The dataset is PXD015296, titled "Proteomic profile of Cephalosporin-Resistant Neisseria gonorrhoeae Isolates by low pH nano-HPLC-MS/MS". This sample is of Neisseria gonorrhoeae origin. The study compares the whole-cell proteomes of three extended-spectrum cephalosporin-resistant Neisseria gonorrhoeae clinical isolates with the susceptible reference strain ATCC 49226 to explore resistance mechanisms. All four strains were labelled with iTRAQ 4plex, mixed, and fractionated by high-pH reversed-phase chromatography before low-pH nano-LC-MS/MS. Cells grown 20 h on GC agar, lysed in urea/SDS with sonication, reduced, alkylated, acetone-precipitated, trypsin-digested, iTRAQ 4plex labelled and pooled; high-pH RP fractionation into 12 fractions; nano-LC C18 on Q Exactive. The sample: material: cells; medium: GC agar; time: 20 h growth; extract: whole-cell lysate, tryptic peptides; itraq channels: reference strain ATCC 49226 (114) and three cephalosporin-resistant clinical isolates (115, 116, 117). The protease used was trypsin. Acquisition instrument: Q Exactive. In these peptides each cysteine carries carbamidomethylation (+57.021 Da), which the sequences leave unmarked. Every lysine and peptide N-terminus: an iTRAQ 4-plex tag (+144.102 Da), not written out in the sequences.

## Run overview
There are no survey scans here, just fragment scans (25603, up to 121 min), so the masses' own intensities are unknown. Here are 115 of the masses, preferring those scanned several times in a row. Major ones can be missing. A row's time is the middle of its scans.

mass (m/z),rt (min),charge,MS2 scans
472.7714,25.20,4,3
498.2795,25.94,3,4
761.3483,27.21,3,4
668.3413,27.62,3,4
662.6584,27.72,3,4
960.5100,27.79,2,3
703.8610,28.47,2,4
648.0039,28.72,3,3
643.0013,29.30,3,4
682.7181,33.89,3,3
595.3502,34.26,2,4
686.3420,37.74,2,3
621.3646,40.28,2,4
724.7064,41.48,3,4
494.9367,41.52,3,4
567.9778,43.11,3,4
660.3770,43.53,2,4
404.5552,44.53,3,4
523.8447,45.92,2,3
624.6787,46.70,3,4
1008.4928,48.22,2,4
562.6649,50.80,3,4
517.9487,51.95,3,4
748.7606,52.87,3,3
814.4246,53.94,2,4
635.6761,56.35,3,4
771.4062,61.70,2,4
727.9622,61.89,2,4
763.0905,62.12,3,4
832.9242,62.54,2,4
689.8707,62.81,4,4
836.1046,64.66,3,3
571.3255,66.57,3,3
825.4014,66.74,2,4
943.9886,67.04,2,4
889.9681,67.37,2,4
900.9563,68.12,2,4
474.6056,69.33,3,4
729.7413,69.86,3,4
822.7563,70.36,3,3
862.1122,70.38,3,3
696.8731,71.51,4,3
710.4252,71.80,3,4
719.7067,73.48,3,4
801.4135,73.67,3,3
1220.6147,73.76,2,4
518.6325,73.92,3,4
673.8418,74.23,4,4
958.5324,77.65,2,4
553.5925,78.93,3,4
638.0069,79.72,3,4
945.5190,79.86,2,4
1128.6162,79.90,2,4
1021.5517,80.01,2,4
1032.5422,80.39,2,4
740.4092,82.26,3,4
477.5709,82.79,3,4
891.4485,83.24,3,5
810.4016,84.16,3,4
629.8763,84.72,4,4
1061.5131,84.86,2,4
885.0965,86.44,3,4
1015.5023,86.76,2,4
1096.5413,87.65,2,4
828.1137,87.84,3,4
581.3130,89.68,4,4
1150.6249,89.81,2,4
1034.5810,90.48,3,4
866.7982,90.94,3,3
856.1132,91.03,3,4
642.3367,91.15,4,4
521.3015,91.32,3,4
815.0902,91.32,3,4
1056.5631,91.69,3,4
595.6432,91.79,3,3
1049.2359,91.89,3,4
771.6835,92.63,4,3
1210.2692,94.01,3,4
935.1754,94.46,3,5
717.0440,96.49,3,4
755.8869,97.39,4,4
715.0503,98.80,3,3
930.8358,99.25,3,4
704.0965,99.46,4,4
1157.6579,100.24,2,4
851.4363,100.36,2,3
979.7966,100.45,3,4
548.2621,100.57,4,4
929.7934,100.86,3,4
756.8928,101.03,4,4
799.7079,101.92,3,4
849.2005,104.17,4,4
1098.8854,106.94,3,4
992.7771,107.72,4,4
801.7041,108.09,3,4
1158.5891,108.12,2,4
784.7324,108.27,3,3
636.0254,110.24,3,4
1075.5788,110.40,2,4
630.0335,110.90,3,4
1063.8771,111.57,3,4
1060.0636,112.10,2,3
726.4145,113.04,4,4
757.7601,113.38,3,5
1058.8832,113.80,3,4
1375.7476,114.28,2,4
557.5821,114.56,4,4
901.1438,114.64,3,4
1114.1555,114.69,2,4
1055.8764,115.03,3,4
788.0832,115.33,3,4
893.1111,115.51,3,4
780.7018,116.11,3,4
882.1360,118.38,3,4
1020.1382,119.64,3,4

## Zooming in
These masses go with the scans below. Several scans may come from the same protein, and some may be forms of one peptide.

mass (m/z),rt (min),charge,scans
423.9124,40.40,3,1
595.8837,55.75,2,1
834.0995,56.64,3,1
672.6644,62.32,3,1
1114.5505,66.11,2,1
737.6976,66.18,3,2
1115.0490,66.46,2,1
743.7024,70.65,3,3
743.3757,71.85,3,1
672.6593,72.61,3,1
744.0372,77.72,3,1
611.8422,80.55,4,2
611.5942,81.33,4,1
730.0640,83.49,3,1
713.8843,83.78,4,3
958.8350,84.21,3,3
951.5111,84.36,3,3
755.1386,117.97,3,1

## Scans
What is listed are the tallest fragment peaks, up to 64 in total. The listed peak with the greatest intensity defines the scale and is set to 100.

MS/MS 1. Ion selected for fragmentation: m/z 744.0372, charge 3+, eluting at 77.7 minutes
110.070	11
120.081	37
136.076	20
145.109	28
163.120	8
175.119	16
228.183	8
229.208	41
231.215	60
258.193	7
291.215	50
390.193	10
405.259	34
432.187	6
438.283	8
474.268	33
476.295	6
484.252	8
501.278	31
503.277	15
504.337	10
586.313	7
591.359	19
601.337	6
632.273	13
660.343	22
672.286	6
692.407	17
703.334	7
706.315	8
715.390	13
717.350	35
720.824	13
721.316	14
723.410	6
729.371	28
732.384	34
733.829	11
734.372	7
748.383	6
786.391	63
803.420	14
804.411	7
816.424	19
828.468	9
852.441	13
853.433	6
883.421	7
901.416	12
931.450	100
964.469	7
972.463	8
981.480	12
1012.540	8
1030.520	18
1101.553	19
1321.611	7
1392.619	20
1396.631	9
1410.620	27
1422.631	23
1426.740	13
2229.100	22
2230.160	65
Peptide: LTN[Deamidated]GEGVDVAFECTSVNK at M+1
Confidence: moderate
From: (R,R)-butanediol dehydrogenase (budC, Q5FA46), if the peptide is right
Annotation: 120.081 (immonium F) | 145.109 (cleaved tag) | 258.193 (b1) | 291.215 (y1) | 405.259 (y2) | 474.268 (b3) | 591.359 (y4) | 692.407 (y5) | 717.350 (b6) | 816.424 (b7) | 852.441 (y6) | 931.450 (b8) | 981.480 (y7) | 1030.520 (b9) | 1101.553 (b10) | 2229.100 (p)

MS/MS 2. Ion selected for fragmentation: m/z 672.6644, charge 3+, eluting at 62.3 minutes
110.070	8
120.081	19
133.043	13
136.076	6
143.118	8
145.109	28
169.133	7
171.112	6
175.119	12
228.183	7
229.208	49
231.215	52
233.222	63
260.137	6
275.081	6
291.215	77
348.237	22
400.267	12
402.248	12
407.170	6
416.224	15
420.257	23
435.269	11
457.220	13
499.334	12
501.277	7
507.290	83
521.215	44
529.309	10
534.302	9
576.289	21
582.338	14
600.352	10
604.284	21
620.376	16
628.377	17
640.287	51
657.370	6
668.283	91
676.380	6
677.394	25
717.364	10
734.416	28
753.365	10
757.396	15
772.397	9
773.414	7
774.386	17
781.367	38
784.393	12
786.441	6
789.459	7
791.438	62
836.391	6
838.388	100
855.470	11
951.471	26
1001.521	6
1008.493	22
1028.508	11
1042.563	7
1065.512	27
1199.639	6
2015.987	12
Peptide: DM[Oxidation]NFIGLGGCGGGLSEK
Confidence: very high
From: (R,R)-butanediol dehydrogenase (budC, Q5FA46)
Annotation: 120.081 (immonium F) | 133.043 (immonium C(cam)) | 143.118 (IG-CO internal) | 145.109 (cleaved tag) | 171.112 (IG internal) | 260.137 (b1) | 275.081 (GGC internal) | 291.215 (y1) | 402.248 (y2-H2O) | 407.170 (b2) | 420.257 (y2) | 457.220 (b3-CH4SO) | 507.290 (y3) | 521.215 (b3) | 604.284 (b4-CH4SO) | 620.376 (y4) | 640.287 (a4) | 668.283 (b4) | 677.394 (y5) | 717.364 (b5-CH4SO) | 734.416 (y6) | 774.386 (b6-CH4SO) | 781.367 (b5) | 791.438 (y7) | 838.388 (b6) | 951.471 (b7) | 1001.521 (b9-CH4SO) | 1008.493 (b8) | 1065.512 (b9) | 2015.987 (p)

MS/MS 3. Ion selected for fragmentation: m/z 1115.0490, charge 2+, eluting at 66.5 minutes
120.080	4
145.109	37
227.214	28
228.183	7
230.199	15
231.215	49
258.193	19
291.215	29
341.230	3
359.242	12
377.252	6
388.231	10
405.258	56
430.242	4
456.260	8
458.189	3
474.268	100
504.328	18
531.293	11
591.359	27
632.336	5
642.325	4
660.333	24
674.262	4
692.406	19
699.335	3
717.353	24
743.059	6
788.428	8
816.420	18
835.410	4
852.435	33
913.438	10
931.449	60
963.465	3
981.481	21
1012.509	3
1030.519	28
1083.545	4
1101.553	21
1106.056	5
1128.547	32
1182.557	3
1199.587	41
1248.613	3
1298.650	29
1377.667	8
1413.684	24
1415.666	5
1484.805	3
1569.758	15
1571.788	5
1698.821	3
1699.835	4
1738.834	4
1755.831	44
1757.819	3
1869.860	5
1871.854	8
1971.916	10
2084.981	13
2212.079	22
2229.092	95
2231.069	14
Peptide: LTN[Deamidated]GEGVDVAFECTSVNK
Confidence: very high
From: (R,R)-butanediol dehydrogenase (budC, Q5FA46)
Annotation: 120.080 (immonium F) | 145.109 (cleaved tag) | 230.199 (a1) | 258.193 (b1) | 291.215 (y1) | 341.230 (b2-H2O) | 359.242 (b2) | 388.231 (y2-NH3) | 405.258 (y2) | 456.260 (b3-H2O) | 474.268 (b3) | 504.328 (y3) | 531.293 (b4) | 591.359 (y4) | 632.336 (a5) | 642.325 (b5-H2O) | 660.333 (b5) | 692.406 (y5) | 717.353 (b6) | 788.428 (a7) | 816.420 (b7) | 835.410 (y6-NH3) | 852.435 (y6) | 913.438 (b8-H2O) | 931.449 (b8) | 963.465 (y7-H2O) | 981.481 (y7) | 1012.509 (b9-H2O) | 1030.519 (b9) | 1083.545 (b10-H2O) | 1101.553 (b10) | 1106.056 (p-H2O²⁺) | 1128.547 (y8) | 1182.557 (y9-NH3) | 1199.587 (y9) | 1248.613 (b11) | 1298.650 (y10) | 1377.667 (b12) | 1413.684 (y11) | 1569.758 (y13) | 1698.821 (y14) | 1699.835 (y14+i) | 1755.831 (y15) | 1971.916 (y17) | 2229.092 (p)

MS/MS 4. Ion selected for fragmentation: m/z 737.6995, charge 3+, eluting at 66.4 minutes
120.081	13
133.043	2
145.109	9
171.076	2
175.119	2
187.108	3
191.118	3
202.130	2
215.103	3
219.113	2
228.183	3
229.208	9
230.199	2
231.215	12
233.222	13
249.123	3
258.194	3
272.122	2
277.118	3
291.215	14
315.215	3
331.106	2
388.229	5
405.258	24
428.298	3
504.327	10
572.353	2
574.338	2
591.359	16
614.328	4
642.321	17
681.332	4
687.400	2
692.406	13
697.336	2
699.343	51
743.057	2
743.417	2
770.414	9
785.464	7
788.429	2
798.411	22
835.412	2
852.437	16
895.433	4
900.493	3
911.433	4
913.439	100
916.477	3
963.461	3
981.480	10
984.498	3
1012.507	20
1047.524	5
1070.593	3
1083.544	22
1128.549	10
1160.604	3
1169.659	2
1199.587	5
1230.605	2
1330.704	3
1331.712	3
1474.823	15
Compared with scan 3, the neutral mass is about 18.01 Da lighter. Shared peaks include scan 3's y2, y3, y4, y5, y6, y7, y8 and y9. Shifted by that mass: that scan's b5 to 642.321, b6 to 699.343, b7 to 798.411, b8 to 913.439, b9 to 1012.507.
Peptide: LTN[Ammonia-loss]GEGVDVAFECTSVNK
Confidence: moderate
From: (R,R)-butanediol dehydrogenase (budC, Q5FA46), if the peptide is right
Annotation: 120.081 (immonium F) | 133.043 (immonium C(cam)) | 145.109 (cleaved tag) | 187.108 (SV internal) | 191.118 (AF-CO internal) | 215.103 (VD internal) | 219.113 (AF internal) | 230.199 (a1) | 249.123 (FE-CO internal) | 258.194 (b1) | 272.122 (GVD internal) | 277.118 (FE internal) | 291.215 (y1) | 388.229 (y2-NH3) | 405.258 (y2) | 504.327 (y3) | 574.338 (y4-NH3) | 591.359 (y4) | 614.328 (a5) | 642.321 (b5) | 681.332 (b6-H2O) | 692.406 (y5) | 699.343 (b6) | 770.414 (a7) | 798.411 (b7) | 835.412 (y6-NH3) | 852.437 (y6) | 895.433 (b8-H2O) | 913.439 (b8) | 963.461 (y7-H2O) | 981.480 (y7) | 1012.507 (b9) | 1083.544 (b10) | 1128.549 (y8) | 1199.587 (y9) | 1230.605 (b11)

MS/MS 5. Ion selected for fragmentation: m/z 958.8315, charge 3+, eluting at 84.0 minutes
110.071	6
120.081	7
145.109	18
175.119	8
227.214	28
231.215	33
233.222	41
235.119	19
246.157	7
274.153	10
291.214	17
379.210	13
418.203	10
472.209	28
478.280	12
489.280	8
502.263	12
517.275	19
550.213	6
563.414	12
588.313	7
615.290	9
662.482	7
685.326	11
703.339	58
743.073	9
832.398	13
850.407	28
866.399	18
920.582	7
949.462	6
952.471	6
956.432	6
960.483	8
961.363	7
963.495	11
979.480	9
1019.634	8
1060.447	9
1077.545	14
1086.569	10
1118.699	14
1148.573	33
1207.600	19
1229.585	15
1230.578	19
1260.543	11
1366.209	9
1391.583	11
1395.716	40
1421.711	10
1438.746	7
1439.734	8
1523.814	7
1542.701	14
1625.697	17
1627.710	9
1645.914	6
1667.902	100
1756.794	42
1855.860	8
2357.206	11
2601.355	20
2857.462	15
Peptide: ESGVADYILDPSEVDVVEEVKK plus a sodium ion in place of a proton (+21.982 Da), site not determined
Confidence: high
From: (R,R)-butanediol dehydrogenase (budC, Q5FA46)
Annotation: 145.109 (cleaved tag) | 246.157 (a1) | 274.153 (b1) | 291.214 (y1) | 418.203 (b3) | 489.280 (a4) | 517.275 (b4) | 563.414 (y2) | 588.313 (b5) | 662.482 (y3) | 685.326 (b6-H2O) | 703.339 (b6) | 866.399 (b7) | 920.582 (y5) | 979.480 (b8) | 1019.634 (y6) | 1086.569 (y16²⁺) | 1118.699 (y7) | 1229.585 (b10) | 1230.578 (b10+i) | 1542.701 (b13) | 1645.914 (y12) | 1756.794 (b15) | 1855.860 (b16) | 2601.355 (y21)

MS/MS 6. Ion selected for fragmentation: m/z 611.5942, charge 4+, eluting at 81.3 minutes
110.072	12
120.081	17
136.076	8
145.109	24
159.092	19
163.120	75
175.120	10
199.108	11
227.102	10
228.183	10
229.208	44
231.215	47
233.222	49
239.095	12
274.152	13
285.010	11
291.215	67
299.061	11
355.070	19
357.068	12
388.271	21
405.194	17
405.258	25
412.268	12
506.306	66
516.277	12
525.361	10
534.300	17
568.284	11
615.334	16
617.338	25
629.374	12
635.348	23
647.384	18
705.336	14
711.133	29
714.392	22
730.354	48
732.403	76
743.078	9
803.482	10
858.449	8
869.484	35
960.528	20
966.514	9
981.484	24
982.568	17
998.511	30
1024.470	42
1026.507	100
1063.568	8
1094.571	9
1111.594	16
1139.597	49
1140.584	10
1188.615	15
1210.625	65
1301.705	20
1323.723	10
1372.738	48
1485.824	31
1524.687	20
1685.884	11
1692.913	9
Peptide: IPLDQAALIEPLSVGHHAYVR
Confidence: low
From: (R,R)-butanediol dehydrogenase (budC, Q5FA46), if the peptide is right
Annotation: 110.072 (immonium H) | 136.076 (immonium Y) | 145.109 (cleaved tag) | 175.120 (y1) | 858.449 (y16-NH3²⁺)

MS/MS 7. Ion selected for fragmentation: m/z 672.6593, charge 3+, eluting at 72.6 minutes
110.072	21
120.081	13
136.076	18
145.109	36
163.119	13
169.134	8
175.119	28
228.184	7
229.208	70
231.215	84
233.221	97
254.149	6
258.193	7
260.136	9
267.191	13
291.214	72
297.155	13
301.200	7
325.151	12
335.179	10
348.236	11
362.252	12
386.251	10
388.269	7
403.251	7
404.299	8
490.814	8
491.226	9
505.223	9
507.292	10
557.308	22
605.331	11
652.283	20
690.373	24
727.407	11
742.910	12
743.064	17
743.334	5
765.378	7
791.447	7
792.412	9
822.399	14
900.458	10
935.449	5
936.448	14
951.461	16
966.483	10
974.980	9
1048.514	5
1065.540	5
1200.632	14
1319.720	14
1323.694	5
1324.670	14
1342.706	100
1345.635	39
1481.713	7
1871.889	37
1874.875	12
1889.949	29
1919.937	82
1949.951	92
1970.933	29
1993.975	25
The same precursor as scan 2, but 10 min later. The peaks in common include scan 2's b1, b7, y1, y3 and y7.
Peptide: DM[Oxidation]NFIGLGGCGGGLSEK
Confidence: high
From: (R,R)-butanediol dehydrogenase (budC, Q5FA46)
Annotation: 120.081 (immonium F) | 145.109 (cleaved tag) | 254.149 (y3²⁺) | 260.136 (b1) | 291.214 (y1) | 507.292 (y3) | 791.447 (y7) | 951.461 (b7)

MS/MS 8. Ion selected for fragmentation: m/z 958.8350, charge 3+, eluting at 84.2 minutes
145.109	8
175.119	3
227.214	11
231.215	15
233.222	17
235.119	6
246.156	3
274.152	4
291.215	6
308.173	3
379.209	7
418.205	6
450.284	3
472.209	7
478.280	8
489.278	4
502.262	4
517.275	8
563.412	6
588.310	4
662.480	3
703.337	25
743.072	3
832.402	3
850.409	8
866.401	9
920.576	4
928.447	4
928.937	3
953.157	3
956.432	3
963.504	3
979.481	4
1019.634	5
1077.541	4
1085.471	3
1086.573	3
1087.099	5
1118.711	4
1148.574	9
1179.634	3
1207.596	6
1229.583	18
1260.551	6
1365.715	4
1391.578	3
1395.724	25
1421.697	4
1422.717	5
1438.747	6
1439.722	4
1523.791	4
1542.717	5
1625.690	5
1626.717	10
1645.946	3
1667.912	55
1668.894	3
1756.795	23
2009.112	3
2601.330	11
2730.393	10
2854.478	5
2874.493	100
The same precursor as scan 5 and at about the same time. A modification may sit on another residue here, which would move the fragments between the two sites. Recurring here: that scan's y1, y2, y3, y5, y6, y7, y16²⁺ and y21.
Peptide: ESGVADYILDPSEVDVVEEVKK, carrying a sodium ion in place of a proton (+21.982 Da) at an undetermined site
Confidence: high
From: (R,R)-butanediol dehydrogenase (budC, Q5FA46)
Annotation: 145.109 (cleaved tag) | 246.156 (a1) | 274.152 (b1) | 291.215 (y1) | 418.205 (b3) | 489.278 (a4) | 517.275 (b4) | 563.412 (y2) | 588.310 (b5) | 662.480 (y3) | 703.337 (b6) | 866.401 (b7) | 920.576 (y5) | 953.157 (p-NH3³⁺) | 979.481 (b8) | 1019.634 (y6) | 1086.573 (y16²⁺) | 1118.711 (y7) | 1179.634 (y18²⁺) | 1207.596 (b10) | 1542.717 (b13) | 1667.912 (y12) | 1756.795 (b15) | 2009.112 (y15) | 2601.330 (y21) | 2874.493 (p)

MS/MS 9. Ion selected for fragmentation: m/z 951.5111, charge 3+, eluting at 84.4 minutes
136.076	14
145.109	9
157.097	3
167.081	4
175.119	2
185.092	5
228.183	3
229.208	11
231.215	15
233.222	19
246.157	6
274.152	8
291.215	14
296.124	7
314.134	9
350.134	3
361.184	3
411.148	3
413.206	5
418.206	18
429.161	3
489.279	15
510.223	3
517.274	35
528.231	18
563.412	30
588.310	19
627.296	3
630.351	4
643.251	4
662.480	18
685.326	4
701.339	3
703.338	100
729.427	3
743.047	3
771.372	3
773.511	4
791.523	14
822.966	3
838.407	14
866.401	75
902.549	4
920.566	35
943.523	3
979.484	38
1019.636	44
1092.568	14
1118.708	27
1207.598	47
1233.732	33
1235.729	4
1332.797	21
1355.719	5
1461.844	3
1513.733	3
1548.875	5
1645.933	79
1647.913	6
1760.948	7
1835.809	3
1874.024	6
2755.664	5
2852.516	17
Compared with scan 5, this peptide measures about 21.96 Da lighter. The peaks in common include scan 5's b8, y1, y2, y3, y5, y6, y7 and y12. Shifted by that mass: that scan's b10 to 1207.598.
Peptide: ESGVADYILDPSEVDVVEEVKK
Confidence: very high
From: (R,R)-butanediol dehydrogenase (budC, Q5FA46)
Annotation: 136.076 (immonium Y) | 145.109 (cleaved tag) | 157.097 (GV internal) | 167.081 (PS-H2O internal) | 185.092 (PS internal) | 246.157 (a1) | 274.152 (b1) | 291.215 (y1) | 296.124 (PSE-H2O internal) | 314.134 (PSE internal) | 350.134 (ADY internal) | 361.184 (b2) | 413.206 (LDPS internal) | 418.206 (b3) | 429.161 (DPSE internal) | 489.279 (a4) | 517.274 (b4) | 528.231 (PSEVD internal) | 563.412 (y2) | 588.310 (b5) | 627.296 (PSEVDV internal) | 662.480 (y3) | 685.326 (b6-H2O) | 703.338 (b6) | 773.511 (y4-H2O) | 791.523 (y4) | 838.407 (a7) | 866.401 (b7) | 902.549 (y5-H2O) | 920.566 (y5) | 979.484 (b8) | 1019.636 (y6) | 1092.568 (b9) | 1118.708 (y7) | 1207.598 (b10) | 1233.732 (y8) | 1332.797 (y9) | 1461.844 (y10) | 1548.875 (y11) | 1645.933 (y12) | 1760.948 (y13) | 1874.024 (y14) | 2852.516 (p)

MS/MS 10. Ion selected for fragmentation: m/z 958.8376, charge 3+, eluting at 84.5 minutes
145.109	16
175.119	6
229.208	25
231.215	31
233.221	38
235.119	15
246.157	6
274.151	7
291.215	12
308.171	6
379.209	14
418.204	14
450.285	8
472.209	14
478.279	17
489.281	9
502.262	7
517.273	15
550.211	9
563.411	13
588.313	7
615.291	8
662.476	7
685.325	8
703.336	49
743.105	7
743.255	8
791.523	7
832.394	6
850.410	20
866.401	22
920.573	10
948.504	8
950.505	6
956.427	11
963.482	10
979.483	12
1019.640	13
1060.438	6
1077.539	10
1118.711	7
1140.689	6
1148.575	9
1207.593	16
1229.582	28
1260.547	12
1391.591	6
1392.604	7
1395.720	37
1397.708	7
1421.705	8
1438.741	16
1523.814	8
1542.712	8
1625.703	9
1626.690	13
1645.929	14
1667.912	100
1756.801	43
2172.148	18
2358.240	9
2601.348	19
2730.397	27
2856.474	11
The same precursor as scan 8 and at about the same time. A modification may sit on another residue here, which would move the fragments between the two sites. Shared peaks include that scan's b15, y1, y2, y3, y5, y6, y7 and y21.
Peptide: ESGVADYILDPSEVDVVEEVKK, carrying a sodium ion in place of a proton (+21.982 Da) at an undetermined site
Confidence: high
From: (R,R)-butanediol dehydrogenase (budC, Q5FA46)
Annotation: 145.109 (cleaved tag) | 246.157 (a1) | 274.151 (b1) | 291.215 (y1) | 418.204 (b3) | 489.281 (a4) | 517.273 (b4) | 563.411 (y2) | 588.313 (b5) | 662.476 (y3) | 685.325 (b6-H2O) | 703.336 (b6) | 791.523 (y4) | 866.401 (b7) | 920.573 (y5) | 948.504 (y14²⁺) | 979.483 (b8) | 1019.640 (y6) | 1118.711 (y7) | 1229.582 (b10) | 1542.712 (b13) | 1645.929 (y12) | 1756.801 (b15) | 2172.148 (y16) | 2358.240 (y18) | 2601.348 (y21)

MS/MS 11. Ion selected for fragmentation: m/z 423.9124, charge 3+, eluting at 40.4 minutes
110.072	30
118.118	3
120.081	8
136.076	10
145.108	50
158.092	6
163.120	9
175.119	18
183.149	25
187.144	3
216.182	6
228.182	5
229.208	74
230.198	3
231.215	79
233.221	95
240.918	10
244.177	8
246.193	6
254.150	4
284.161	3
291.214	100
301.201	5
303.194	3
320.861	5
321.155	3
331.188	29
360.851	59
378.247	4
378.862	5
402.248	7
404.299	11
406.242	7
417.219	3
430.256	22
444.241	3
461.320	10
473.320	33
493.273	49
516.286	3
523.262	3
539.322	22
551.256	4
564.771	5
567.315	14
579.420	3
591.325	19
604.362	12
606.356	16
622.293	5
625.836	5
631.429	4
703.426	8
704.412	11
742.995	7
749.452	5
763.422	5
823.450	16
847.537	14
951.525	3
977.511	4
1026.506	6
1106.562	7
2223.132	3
Peptide: WVHPISDK
Confidence: very high
From: (R,R)-butanediol dehydrogenase (budC, Q5FA46)
Annotation: 110.072 (immonium H) | 145.108 (cleaved tag) | 284.161 (b3²⁺) | 291.214 (y1) | 303.194 (a1) | 331.188 (b1) | 406.242 (y2) | 430.256 (b2) | 493.273 (y3) | 539.322 (a3) | 567.315 (b3) | 606.356 (y4) | 823.450 (y6-NH3)

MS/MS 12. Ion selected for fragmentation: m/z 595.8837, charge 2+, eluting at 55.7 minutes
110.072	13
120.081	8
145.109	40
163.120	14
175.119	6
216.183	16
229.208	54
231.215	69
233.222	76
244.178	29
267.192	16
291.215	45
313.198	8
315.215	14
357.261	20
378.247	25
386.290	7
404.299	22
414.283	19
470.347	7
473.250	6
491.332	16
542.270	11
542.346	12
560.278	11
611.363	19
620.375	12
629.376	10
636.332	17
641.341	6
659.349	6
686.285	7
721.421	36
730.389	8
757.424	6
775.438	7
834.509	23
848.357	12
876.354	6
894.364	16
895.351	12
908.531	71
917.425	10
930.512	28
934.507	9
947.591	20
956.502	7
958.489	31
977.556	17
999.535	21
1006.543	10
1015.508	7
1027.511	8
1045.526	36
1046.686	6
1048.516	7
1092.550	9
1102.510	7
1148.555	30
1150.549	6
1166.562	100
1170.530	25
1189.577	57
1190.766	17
Peptide: VIITELSK
Confidence: very high
From: (R,R)-butanediol dehydrogenase (budC, Q5FA46)
Annotation: 145.109 (cleaved tag) | 216.183 (a1) | 244.178 (b1) | 291.215 (y1) | 357.261 (b2) | 378.247 (y2) | 470.347 (b3) | 491.332 (y3) | 620.375 (y4) | 721.421 (y5) | 834.509 (y6) | 947.591 (y7) | 1190.766 (p)

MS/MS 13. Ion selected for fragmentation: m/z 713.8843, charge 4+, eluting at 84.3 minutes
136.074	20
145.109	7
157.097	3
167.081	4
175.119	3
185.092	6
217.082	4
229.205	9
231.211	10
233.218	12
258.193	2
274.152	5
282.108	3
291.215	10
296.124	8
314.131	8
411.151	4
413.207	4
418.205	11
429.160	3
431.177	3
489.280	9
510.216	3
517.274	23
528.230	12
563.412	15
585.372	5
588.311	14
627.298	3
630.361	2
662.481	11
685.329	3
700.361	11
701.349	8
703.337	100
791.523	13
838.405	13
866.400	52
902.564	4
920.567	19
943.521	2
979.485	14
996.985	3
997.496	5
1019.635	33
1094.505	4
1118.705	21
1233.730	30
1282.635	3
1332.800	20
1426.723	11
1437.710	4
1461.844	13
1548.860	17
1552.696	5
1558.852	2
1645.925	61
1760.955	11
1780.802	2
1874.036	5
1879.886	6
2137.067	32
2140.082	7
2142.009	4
Same neutral mass as scan 9, in a different charge state and at about the same time. Shared peaks include scan 9's y7, y8, y9, y10, y11, y12, y13 and y14.
Peptide: ESGVADYILDPSEVDVVEEVKK
Confidence: very high
From: (R,R)-butanediol dehydrogenase (budC, Q5FA46)
Annotation: 136.074 (immonium Y) | 145.109 (cleaved tag) | 157.097 (GV internal) | 167.081 (PS-H2O internal) | 185.092 (PS internal) | 217.082 (SE internal) | 274.152 (b1) | 291.215 (y1) | 413.207 (LDPS internal) | 418.205 (b3) | 429.160 (DPSE internal) | 431.177 (SEVD internal) | 489.280 (a4) | 517.274 (b4) | 528.230 (PSEVD internal) | 563.412 (y2) | 588.311 (b5) | 627.298 (PSEVDV internal) | 630.361 (EEVK internal) | 662.481 (y3) | 685.329 (b6-H2O) | 703.337 (b6) | 791.523 (y4) | 838.405 (a7) | 866.400 (b7) | 902.564 (y5-H2O) | 920.567 (y5) | 979.485 (b8) | 1019.635 (y6) | 1118.705 (y7) | 1233.730 (y8) | 1332.800 (y9) | 1461.844 (y10) | 1548.860 (y11) | 1645.925 (y12) | 1760.955 (y13) | 1874.036 (y14)

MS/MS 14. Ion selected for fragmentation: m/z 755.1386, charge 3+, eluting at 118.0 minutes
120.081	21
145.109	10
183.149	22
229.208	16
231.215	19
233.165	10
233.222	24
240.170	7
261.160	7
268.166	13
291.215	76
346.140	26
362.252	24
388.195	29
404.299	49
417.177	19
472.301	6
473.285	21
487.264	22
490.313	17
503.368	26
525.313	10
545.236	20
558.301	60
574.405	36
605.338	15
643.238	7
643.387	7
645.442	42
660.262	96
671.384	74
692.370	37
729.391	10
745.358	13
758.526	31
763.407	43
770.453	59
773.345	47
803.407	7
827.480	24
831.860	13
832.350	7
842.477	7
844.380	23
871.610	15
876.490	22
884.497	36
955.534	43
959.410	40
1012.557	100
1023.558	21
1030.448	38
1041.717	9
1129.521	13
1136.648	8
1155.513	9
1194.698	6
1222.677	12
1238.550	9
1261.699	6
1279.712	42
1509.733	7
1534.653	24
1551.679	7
Peptide: AGDVALVGGAGPIGLLLAAVLK
Confidence: very high
From: (R,R)-butanediol dehydrogenase (budC, Q5FA46)
Annotation: 145.109 (cleaved tag) | 268.166 (GPI internal) | 291.215 (y1) | 388.195 (b3) | 404.299 (y2) | 487.264 (b4) | 503.368 (y3) | 558.301 (b5) | 574.405 (y4) | 643.387 (a6) | 645.442 (y5) | 671.384 (b6) | 758.526 (y6) | 770.453 (b7) | 827.480 (b8) | 871.610 (y7) | 884.497 (b9) | 955.534 (b10) | 1012.557 (b11) | 1041.717 (y9) | 1261.699 (b14-H2O) | 1279.712 (b14)

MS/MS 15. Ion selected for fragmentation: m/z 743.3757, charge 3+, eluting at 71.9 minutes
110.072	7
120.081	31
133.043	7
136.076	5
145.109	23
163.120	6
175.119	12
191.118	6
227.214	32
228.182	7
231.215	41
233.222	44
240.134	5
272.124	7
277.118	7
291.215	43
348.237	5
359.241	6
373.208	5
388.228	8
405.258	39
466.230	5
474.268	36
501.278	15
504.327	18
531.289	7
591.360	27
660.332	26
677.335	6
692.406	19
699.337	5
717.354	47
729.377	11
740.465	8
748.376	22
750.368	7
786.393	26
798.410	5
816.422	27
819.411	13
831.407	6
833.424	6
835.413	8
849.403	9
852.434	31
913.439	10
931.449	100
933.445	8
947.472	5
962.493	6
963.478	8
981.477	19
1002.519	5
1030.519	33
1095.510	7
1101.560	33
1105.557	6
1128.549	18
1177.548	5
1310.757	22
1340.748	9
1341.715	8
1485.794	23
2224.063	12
Against scan 3, the neutral mass is about 0.98 Da lighter. The peaks in common include scan 3's y1, y2, y3, y4, y5, y6, y7 and y8.
Peptide: LTNGEGVDVAFECTSVNK
Confidence: very high
From: (R,R)-butanediol dehydrogenase (budC, Q5FA46)
Annotation: 120.081 (immonium F) | 133.043 (immonium C(cam)) | 145.109 (cleaved tag) | 272.124 (GVD internal) | 291.215 (y1) | 359.241 (b2) | 388.228 (y2-NH3) | 405.258 (y2) | 504.327 (y3) | 591.360 (y4) | 692.406 (y5) | 699.337 (b6-NH3) | 798.410 (b7-NH3) | 835.413 (y6-NH3) | 852.434 (y6) | 913.439 (b8-NH3) | 963.478 (y7-H2O) | 981.477 (y7) | 1128.549 (y8)

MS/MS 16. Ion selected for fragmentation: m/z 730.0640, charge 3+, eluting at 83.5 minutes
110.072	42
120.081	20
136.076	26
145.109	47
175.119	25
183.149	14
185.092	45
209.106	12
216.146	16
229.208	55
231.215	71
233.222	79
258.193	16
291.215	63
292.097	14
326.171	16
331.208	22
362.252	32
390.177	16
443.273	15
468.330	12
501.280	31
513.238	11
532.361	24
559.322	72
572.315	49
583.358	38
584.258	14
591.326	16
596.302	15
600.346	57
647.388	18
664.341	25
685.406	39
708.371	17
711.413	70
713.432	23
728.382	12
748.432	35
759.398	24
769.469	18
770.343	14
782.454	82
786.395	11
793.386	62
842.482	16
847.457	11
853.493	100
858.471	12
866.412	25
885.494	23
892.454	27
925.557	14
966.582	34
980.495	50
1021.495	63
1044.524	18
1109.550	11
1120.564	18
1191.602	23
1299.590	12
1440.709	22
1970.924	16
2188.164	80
Peptide: IPLDQAALIEPLSVGHHAY
Confidence: very high
From: (R,R)-butanediol dehydrogenase (budC, Q5FA46)
Annotation: 110.072 (immonium H) | 136.076 (immonium Y) | 145.109 (cleaved tag) | 258.193 (b1) | 326.171 (PLD internal) | 390.177 (y3) | 468.330 (b3) | 583.358 (b4) | 584.258 (y5) | 591.326 (PLSVGH internal) | 596.302 (PLDQAA internal) | 711.413 (b5) | 782.454 (b6) | 853.493 (b7) | 966.582 (b8) | 980.495 (y9) | 1109.550 (y10)

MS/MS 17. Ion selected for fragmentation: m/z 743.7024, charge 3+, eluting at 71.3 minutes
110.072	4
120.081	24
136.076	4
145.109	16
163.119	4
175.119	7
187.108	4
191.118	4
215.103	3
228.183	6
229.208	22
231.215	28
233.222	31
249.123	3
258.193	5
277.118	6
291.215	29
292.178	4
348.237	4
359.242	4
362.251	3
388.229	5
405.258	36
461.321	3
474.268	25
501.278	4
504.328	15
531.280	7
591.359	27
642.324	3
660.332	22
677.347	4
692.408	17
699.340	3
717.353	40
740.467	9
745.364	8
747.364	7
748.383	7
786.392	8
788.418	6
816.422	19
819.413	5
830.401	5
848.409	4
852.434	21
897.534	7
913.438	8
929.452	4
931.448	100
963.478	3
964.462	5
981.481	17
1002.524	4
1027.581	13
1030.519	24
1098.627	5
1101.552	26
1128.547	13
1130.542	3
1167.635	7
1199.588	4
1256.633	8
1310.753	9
The same neutral mass as scan 3, in a different charge state, but 5 min later. The peaks in common include that scan's y2, y3, y4, y5, y6, y7, y8 and y9.
Peptide: LTN[Deamidated]GEGVDVAFECTSVNK
Confidence: very high
From: (R,R)-butanediol dehydrogenase (budC, Q5FA46)
Annotation: 120.081 (immonium F) | 145.109 (cleaved tag) | 187.108 (SV internal) | 215.103 (VD internal) | 249.123 (FE-CO internal) | 258.193 (b1) | 277.118 (FE internal) | 291.215 (y1) | 359.242 (b2) | 388.229 (y2-NH3) | 405.258 (y2) | 474.268 (b3) | 504.328 (y3) | 591.359 (y4) | 642.324 (b5-H2O) | 660.332 (b5) | 692.408 (y5) | 699.340 (b6-H2O) | 717.353 (b6) | 816.422 (b7) | 852.434 (y6) | 913.438 (b8-H2O) | 931.448 (b8) | 963.478 (y7-H2O) | 964.462 (y7-NH3) | 981.481 (y7) | 1002.524 (a9) | 1030.519 (b9) | 1101.552 (b10) | 1128.547 (y8) | 1199.588 (y9)

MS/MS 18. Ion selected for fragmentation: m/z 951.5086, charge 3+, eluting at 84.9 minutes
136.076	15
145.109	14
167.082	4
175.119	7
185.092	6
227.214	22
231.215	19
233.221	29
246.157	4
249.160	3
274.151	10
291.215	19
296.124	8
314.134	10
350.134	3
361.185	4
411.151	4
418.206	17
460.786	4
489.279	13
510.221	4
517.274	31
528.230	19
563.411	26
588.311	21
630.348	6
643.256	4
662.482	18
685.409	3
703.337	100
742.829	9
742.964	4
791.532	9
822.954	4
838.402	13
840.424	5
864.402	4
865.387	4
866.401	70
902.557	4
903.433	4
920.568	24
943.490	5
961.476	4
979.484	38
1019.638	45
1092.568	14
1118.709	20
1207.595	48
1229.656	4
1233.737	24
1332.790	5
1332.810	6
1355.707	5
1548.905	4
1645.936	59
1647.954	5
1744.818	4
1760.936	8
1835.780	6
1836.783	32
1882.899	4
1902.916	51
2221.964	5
Same neutral mass as scan 13, in a different charge state. Shared peaks include scan 13's y3, y5, y6, y7, y8, y9, y12 and y13.
Peptide: ESGVADYILDPSEVDVVEEVKK
Confidence: very high
From: (R,R)-butanediol dehydrogenase (budC, Q5FA46)
Annotation: 136.076 (immonium Y) | 145.109 (cleaved tag) | 167.082 (PS-H2O internal) | 185.092 (PS internal) | 246.157 (a1) | 274.151 (b1) | 291.215 (y1) | 296.124 (PSE-H2O internal) | 314.134 (PSE internal) | 350.134 (ADY internal) | 361.185 (b2) | 418.206 (b3) | 460.786 (y5²⁺) | 489.279 (a4) | 517.274 (b4) | 528.230 (PSEVD internal) | 563.411 (y2) | 588.311 (b5) | 662.482 (y3) | 703.337 (b6) | 838.402 (a7) | 866.401 (b7) | 902.557 (y5-H2O) | 920.568 (y5) | 961.476 (b8-H2O) | 979.484 (b8) | 1019.638 (y6) | 1092.568 (b9) | 1118.709 (y7) | 1207.595 (b10) | 1233.737 (y8) | 1332.790 (y9) | 1645.936 (y12) | 1760.936 (y13)

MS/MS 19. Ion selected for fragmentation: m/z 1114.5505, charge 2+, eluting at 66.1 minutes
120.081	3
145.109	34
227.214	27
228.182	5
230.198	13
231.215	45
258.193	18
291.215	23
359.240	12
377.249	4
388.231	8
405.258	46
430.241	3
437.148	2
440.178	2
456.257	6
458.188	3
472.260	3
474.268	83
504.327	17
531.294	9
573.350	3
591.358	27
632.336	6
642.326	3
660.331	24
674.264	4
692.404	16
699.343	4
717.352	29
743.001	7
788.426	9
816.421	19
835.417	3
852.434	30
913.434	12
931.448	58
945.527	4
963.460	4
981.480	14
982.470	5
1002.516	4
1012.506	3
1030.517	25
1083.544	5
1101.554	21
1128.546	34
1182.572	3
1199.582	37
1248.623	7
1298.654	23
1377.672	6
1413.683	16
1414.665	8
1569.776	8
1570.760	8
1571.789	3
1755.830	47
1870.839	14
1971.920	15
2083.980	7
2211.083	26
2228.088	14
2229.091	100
Same neutral mass as scan 15, at another charge, but 6 min earlier. Shared peaks include scan 15's y1, y2, y3, y4, y5, y6, y7 and y8.
Peptide: LTNGEGVDVAFECTSVNK
Confidence: high
From: (R,R)-butanediol dehydrogenase (budC, Q5FA46)
Annotation: 120.081 (immonium F) | 145.109 (cleaved tag) | 230.198 (a1) | 258.193 (b1) | 291.215 (y1) | 359.240 (b2) | 388.231 (y2-NH3) | 405.258 (y2) | 437.148 (FEC internal) | 456.257 (b3-NH3) | 504.327 (y3) | 573.350 (y4-H2O) | 591.358 (y4) | 642.326 (b5-NH3) | 692.404 (y5) | 699.343 (b6-NH3) | 835.417 (y6-NH3) | 852.434 (y6) | 913.434 (b8-NH3) | 963.460 (y7-H2O) | 981.480 (y7) | 1012.506 (b9-NH3) | 1083.544 (b10-NH3) | 1128.546 (y8) | 1199.582 (y9) | 1298.654 (y10) | 1413.683 (y11) | 1569.776 (y13) | 1755.830 (y15)

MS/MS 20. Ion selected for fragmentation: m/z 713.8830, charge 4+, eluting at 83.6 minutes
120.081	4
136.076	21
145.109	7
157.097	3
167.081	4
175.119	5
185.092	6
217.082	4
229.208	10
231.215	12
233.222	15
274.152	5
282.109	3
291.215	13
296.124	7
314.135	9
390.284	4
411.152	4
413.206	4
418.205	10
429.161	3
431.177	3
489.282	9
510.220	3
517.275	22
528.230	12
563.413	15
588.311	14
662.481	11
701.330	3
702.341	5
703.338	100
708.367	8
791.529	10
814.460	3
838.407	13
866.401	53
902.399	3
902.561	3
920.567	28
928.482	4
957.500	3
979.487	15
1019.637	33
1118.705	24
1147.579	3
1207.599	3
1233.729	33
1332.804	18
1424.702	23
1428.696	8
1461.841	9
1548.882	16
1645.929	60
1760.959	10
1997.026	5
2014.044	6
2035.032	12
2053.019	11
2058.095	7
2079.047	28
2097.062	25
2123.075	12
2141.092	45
The same neutral mass as scan 18, at another charge. The peaks in common include that scan's y3, y5, y6, y7, y8, y9, y12 and y13.
Peptide: ESGVADYILDPSEVDVVEEVKK
Confidence: very high
From: (R,R)-butanediol dehydrogenase (budC, Q5FA46)
Annotation: 136.076 (immonium Y) | 145.109 (cleaved tag) | 157.097 (GV internal) | 167.081 (PS-H2O internal) | 185.092 (PS internal) | 217.082 (SE internal) | 274.152 (b1) | 291.215 (y1) | 296.124 (PSE-H2O internal) | 314.135 (PSE internal) | 413.206 (LDPS internal) | 418.205 (b3) | 429.161 (DPSE internal) | 431.177 (SEVD internal) | 489.282 (a4) | 517.275 (b4) | 528.230 (PSEVD internal) | 563.413 (y2) | 588.311 (b5) | 662.481 (y3) | 703.338 (b6) | 791.529 (y4) | 814.460 (y12-H2O²⁺) | 838.407 (a7) | 866.401 (b7) | 902.561 (y5-H2O) | 920.567 (y5) | 979.487 (b8) | 1019.637 (y6) | 1118.705 (y7) | 1207.599 (b10) | 1233.729 (y8) | 1332.804 (y9) | 1461.841 (y10) | 1548.882 (y11) | 1645.929 (y12) | 1760.959 (y13)

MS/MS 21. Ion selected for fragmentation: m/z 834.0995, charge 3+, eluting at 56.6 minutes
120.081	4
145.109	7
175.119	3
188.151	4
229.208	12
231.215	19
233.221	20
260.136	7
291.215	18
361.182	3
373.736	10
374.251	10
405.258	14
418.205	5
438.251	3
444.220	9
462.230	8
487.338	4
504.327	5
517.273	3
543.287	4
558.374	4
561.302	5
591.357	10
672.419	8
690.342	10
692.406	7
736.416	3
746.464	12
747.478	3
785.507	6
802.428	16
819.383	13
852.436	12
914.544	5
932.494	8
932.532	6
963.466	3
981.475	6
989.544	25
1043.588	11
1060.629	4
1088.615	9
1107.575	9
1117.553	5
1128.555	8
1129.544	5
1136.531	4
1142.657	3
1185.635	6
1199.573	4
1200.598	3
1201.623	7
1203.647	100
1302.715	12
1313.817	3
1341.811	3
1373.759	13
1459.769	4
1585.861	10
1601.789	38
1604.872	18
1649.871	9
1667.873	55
Against scan 15, this peptide measures about 272.17 Da heavier. Shared peaks include scan 15's y1, y2, y3, y4, y5, y6, y7 and y8.
Peptide: KLTNGEGVDVAFECTSVNK
Confidence: high
From: (R,R)-butanediol dehydrogenase (budC, Q5FA46)
Annotation: 120.081 (immonium F) | 145.109 (cleaved tag) | 291.215 (y1) | 405.258 (y2) | 418.205 (y6-NH3²⁺) | 504.327 (y3) | 591.357 (y4) | 692.406 (y5) | 852.436 (y6) | 963.466 (y7-H2O) | 981.475 (y7) | 1128.555 (y8) | 1185.635 (b9-NH3)

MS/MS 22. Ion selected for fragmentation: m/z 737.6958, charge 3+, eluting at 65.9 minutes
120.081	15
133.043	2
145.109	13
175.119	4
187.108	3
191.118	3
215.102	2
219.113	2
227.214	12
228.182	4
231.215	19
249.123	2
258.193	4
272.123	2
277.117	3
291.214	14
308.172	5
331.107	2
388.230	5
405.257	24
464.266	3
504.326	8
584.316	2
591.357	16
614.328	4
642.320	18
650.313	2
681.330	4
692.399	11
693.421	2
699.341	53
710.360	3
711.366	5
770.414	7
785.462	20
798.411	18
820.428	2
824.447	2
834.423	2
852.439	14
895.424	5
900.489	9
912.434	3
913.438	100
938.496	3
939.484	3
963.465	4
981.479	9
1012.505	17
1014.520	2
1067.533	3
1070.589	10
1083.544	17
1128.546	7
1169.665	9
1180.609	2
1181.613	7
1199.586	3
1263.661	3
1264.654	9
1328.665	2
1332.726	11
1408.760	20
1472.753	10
Compared with scan 19, this peptide measures about 17.02 Da lighter. Recurring here: scan 19's y2, y3, y4, y5, y6, y7, y8 and y9.
Peptide: LTN[Ammonia-loss]GEGVDVAFECTSVNK
Confidence: moderate
From: (R,R)-butanediol dehydrogenase (budC, Q5FA46), if the peptide is right
Annotation: 120.081 (immonium F) | 133.043 (immonium C(cam)) | 145.109 (cleaved tag) | 187.108 (SV internal) | 191.118 (AF-CO internal) | 215.102 (VD internal) | 219.113 (AF internal) | 249.123 (FE-CO internal) | 258.193 (b1) | 272.123 (GVD internal) | 277.117 (FE internal) | 291.214 (y1) | 388.230 (y2-NH3) | 405.257 (y2) | 504.326 (y3) | 591.357 (y4) | 614.328 (a5) | 642.320 (b5) | 681.330 (b6-H2O) | 692.399 (y5) | 699.341 (b6) | 770.414 (a7) | 798.411 (b7) | 834.423 (y6-H2O) | 852.439 (y6) | 895.424 (b8-H2O) | 913.438 (b8) | 963.465 (y7-H2O) | 981.479 (y7) | 1012.505 (b9) | 1083.544 (b10) | 1128.546 (y8) | 1199.586 (y9)

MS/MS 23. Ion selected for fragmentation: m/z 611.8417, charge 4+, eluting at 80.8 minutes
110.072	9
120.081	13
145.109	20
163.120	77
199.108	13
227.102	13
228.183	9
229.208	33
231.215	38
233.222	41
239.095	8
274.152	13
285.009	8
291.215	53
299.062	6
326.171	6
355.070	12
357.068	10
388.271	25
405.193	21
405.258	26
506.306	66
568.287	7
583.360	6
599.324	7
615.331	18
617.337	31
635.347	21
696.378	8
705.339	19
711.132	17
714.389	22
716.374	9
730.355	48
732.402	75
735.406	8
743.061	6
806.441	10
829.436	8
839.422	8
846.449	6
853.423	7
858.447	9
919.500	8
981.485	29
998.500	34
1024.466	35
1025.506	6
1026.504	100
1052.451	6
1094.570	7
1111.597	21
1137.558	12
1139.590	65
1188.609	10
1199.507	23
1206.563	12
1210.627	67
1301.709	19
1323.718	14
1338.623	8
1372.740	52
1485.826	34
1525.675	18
Peptide: IPLDQ[Deamidated]AALIEPLSVGHHAYVR
Confidence: very low
Other candidates: IPLDQAALIEPLSVGHHAYVR at M+1 - very low; EDLQPVFSFKIRGAYNK - very low
From: (R,R)-butanediol dehydrogenase (budC, Q5FA46), if the peptide is right
Annotation (top candidate): 110.072 (immonium H) | 145.109 (cleaved tag) | 583.360 (b4) | 839.422 (y7)

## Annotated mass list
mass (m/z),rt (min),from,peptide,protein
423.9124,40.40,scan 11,WVHPISDK,budC
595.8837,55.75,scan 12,VIITELSK,budC
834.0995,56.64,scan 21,KLTNGEGVDVAFECTSVNK,budC
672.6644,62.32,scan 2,DM[Oxidation]NFIGLGGCGGGLSEK,budC
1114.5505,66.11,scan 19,LTNGEGVDVAFECTSVNK,budC
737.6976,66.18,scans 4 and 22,LTN[Ammonia-loss]GEGVDVAFECTSVNK (uncertain),"budC, if the peptide is right"
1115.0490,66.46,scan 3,LTN[Deamidated]GEGVDVAFECTSVNK,budC
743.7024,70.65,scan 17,LTN[Deamidated]GEGVDVAFECTSVNK,budC
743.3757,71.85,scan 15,LTNGEGVDVAFECTSVNK,budC
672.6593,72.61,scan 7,DM[Oxidation]NFIGLGGCGGGLSEK,budC
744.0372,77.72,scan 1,LTN[Deamidated]GEGVDVAFECTSVNK at M+1 (uncertain),"budC, if the peptide is right"
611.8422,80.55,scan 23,IPLDQ[Deamidated]AALIEPLSVGHHAYVR (only a guess),"budC, if the peptide is right"
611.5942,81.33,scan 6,IPLDQAALIEPLSVGHHAYVR (only a guess),"budC, if the peptide is right"
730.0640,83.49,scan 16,IPLDQAALIEPLSVGHHAY,budC
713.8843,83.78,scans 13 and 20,ESGVADYILDPSEVDVVEEVKK,budC
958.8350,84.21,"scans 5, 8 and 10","ESGVADYILDPSEVDVVEEVKK, carrying a sodium ion in place of a proton (+21.982 Da) at an undetermined site",budC
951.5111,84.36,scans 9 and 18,ESGVADYILDPSEVDVVEEVKK,budC
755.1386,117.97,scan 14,AGDVALVGGAGPIGLLLAAVLK,budC

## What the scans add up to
- Scans 2, 3, 5, 7, 8, 9, 10, 11, 12, 13, 14, 15, 16, 17, 18, 19, 20 and 21: 8 peptides of (R,R)-butanediol dehydrogenase (budC, Q5FA46). These scans cover residues 117-133, 140-166, 173-194, 200-207 and 215-254 of its 354 residues. Scans 1, 4, 6, 22 and 23 may belong here too.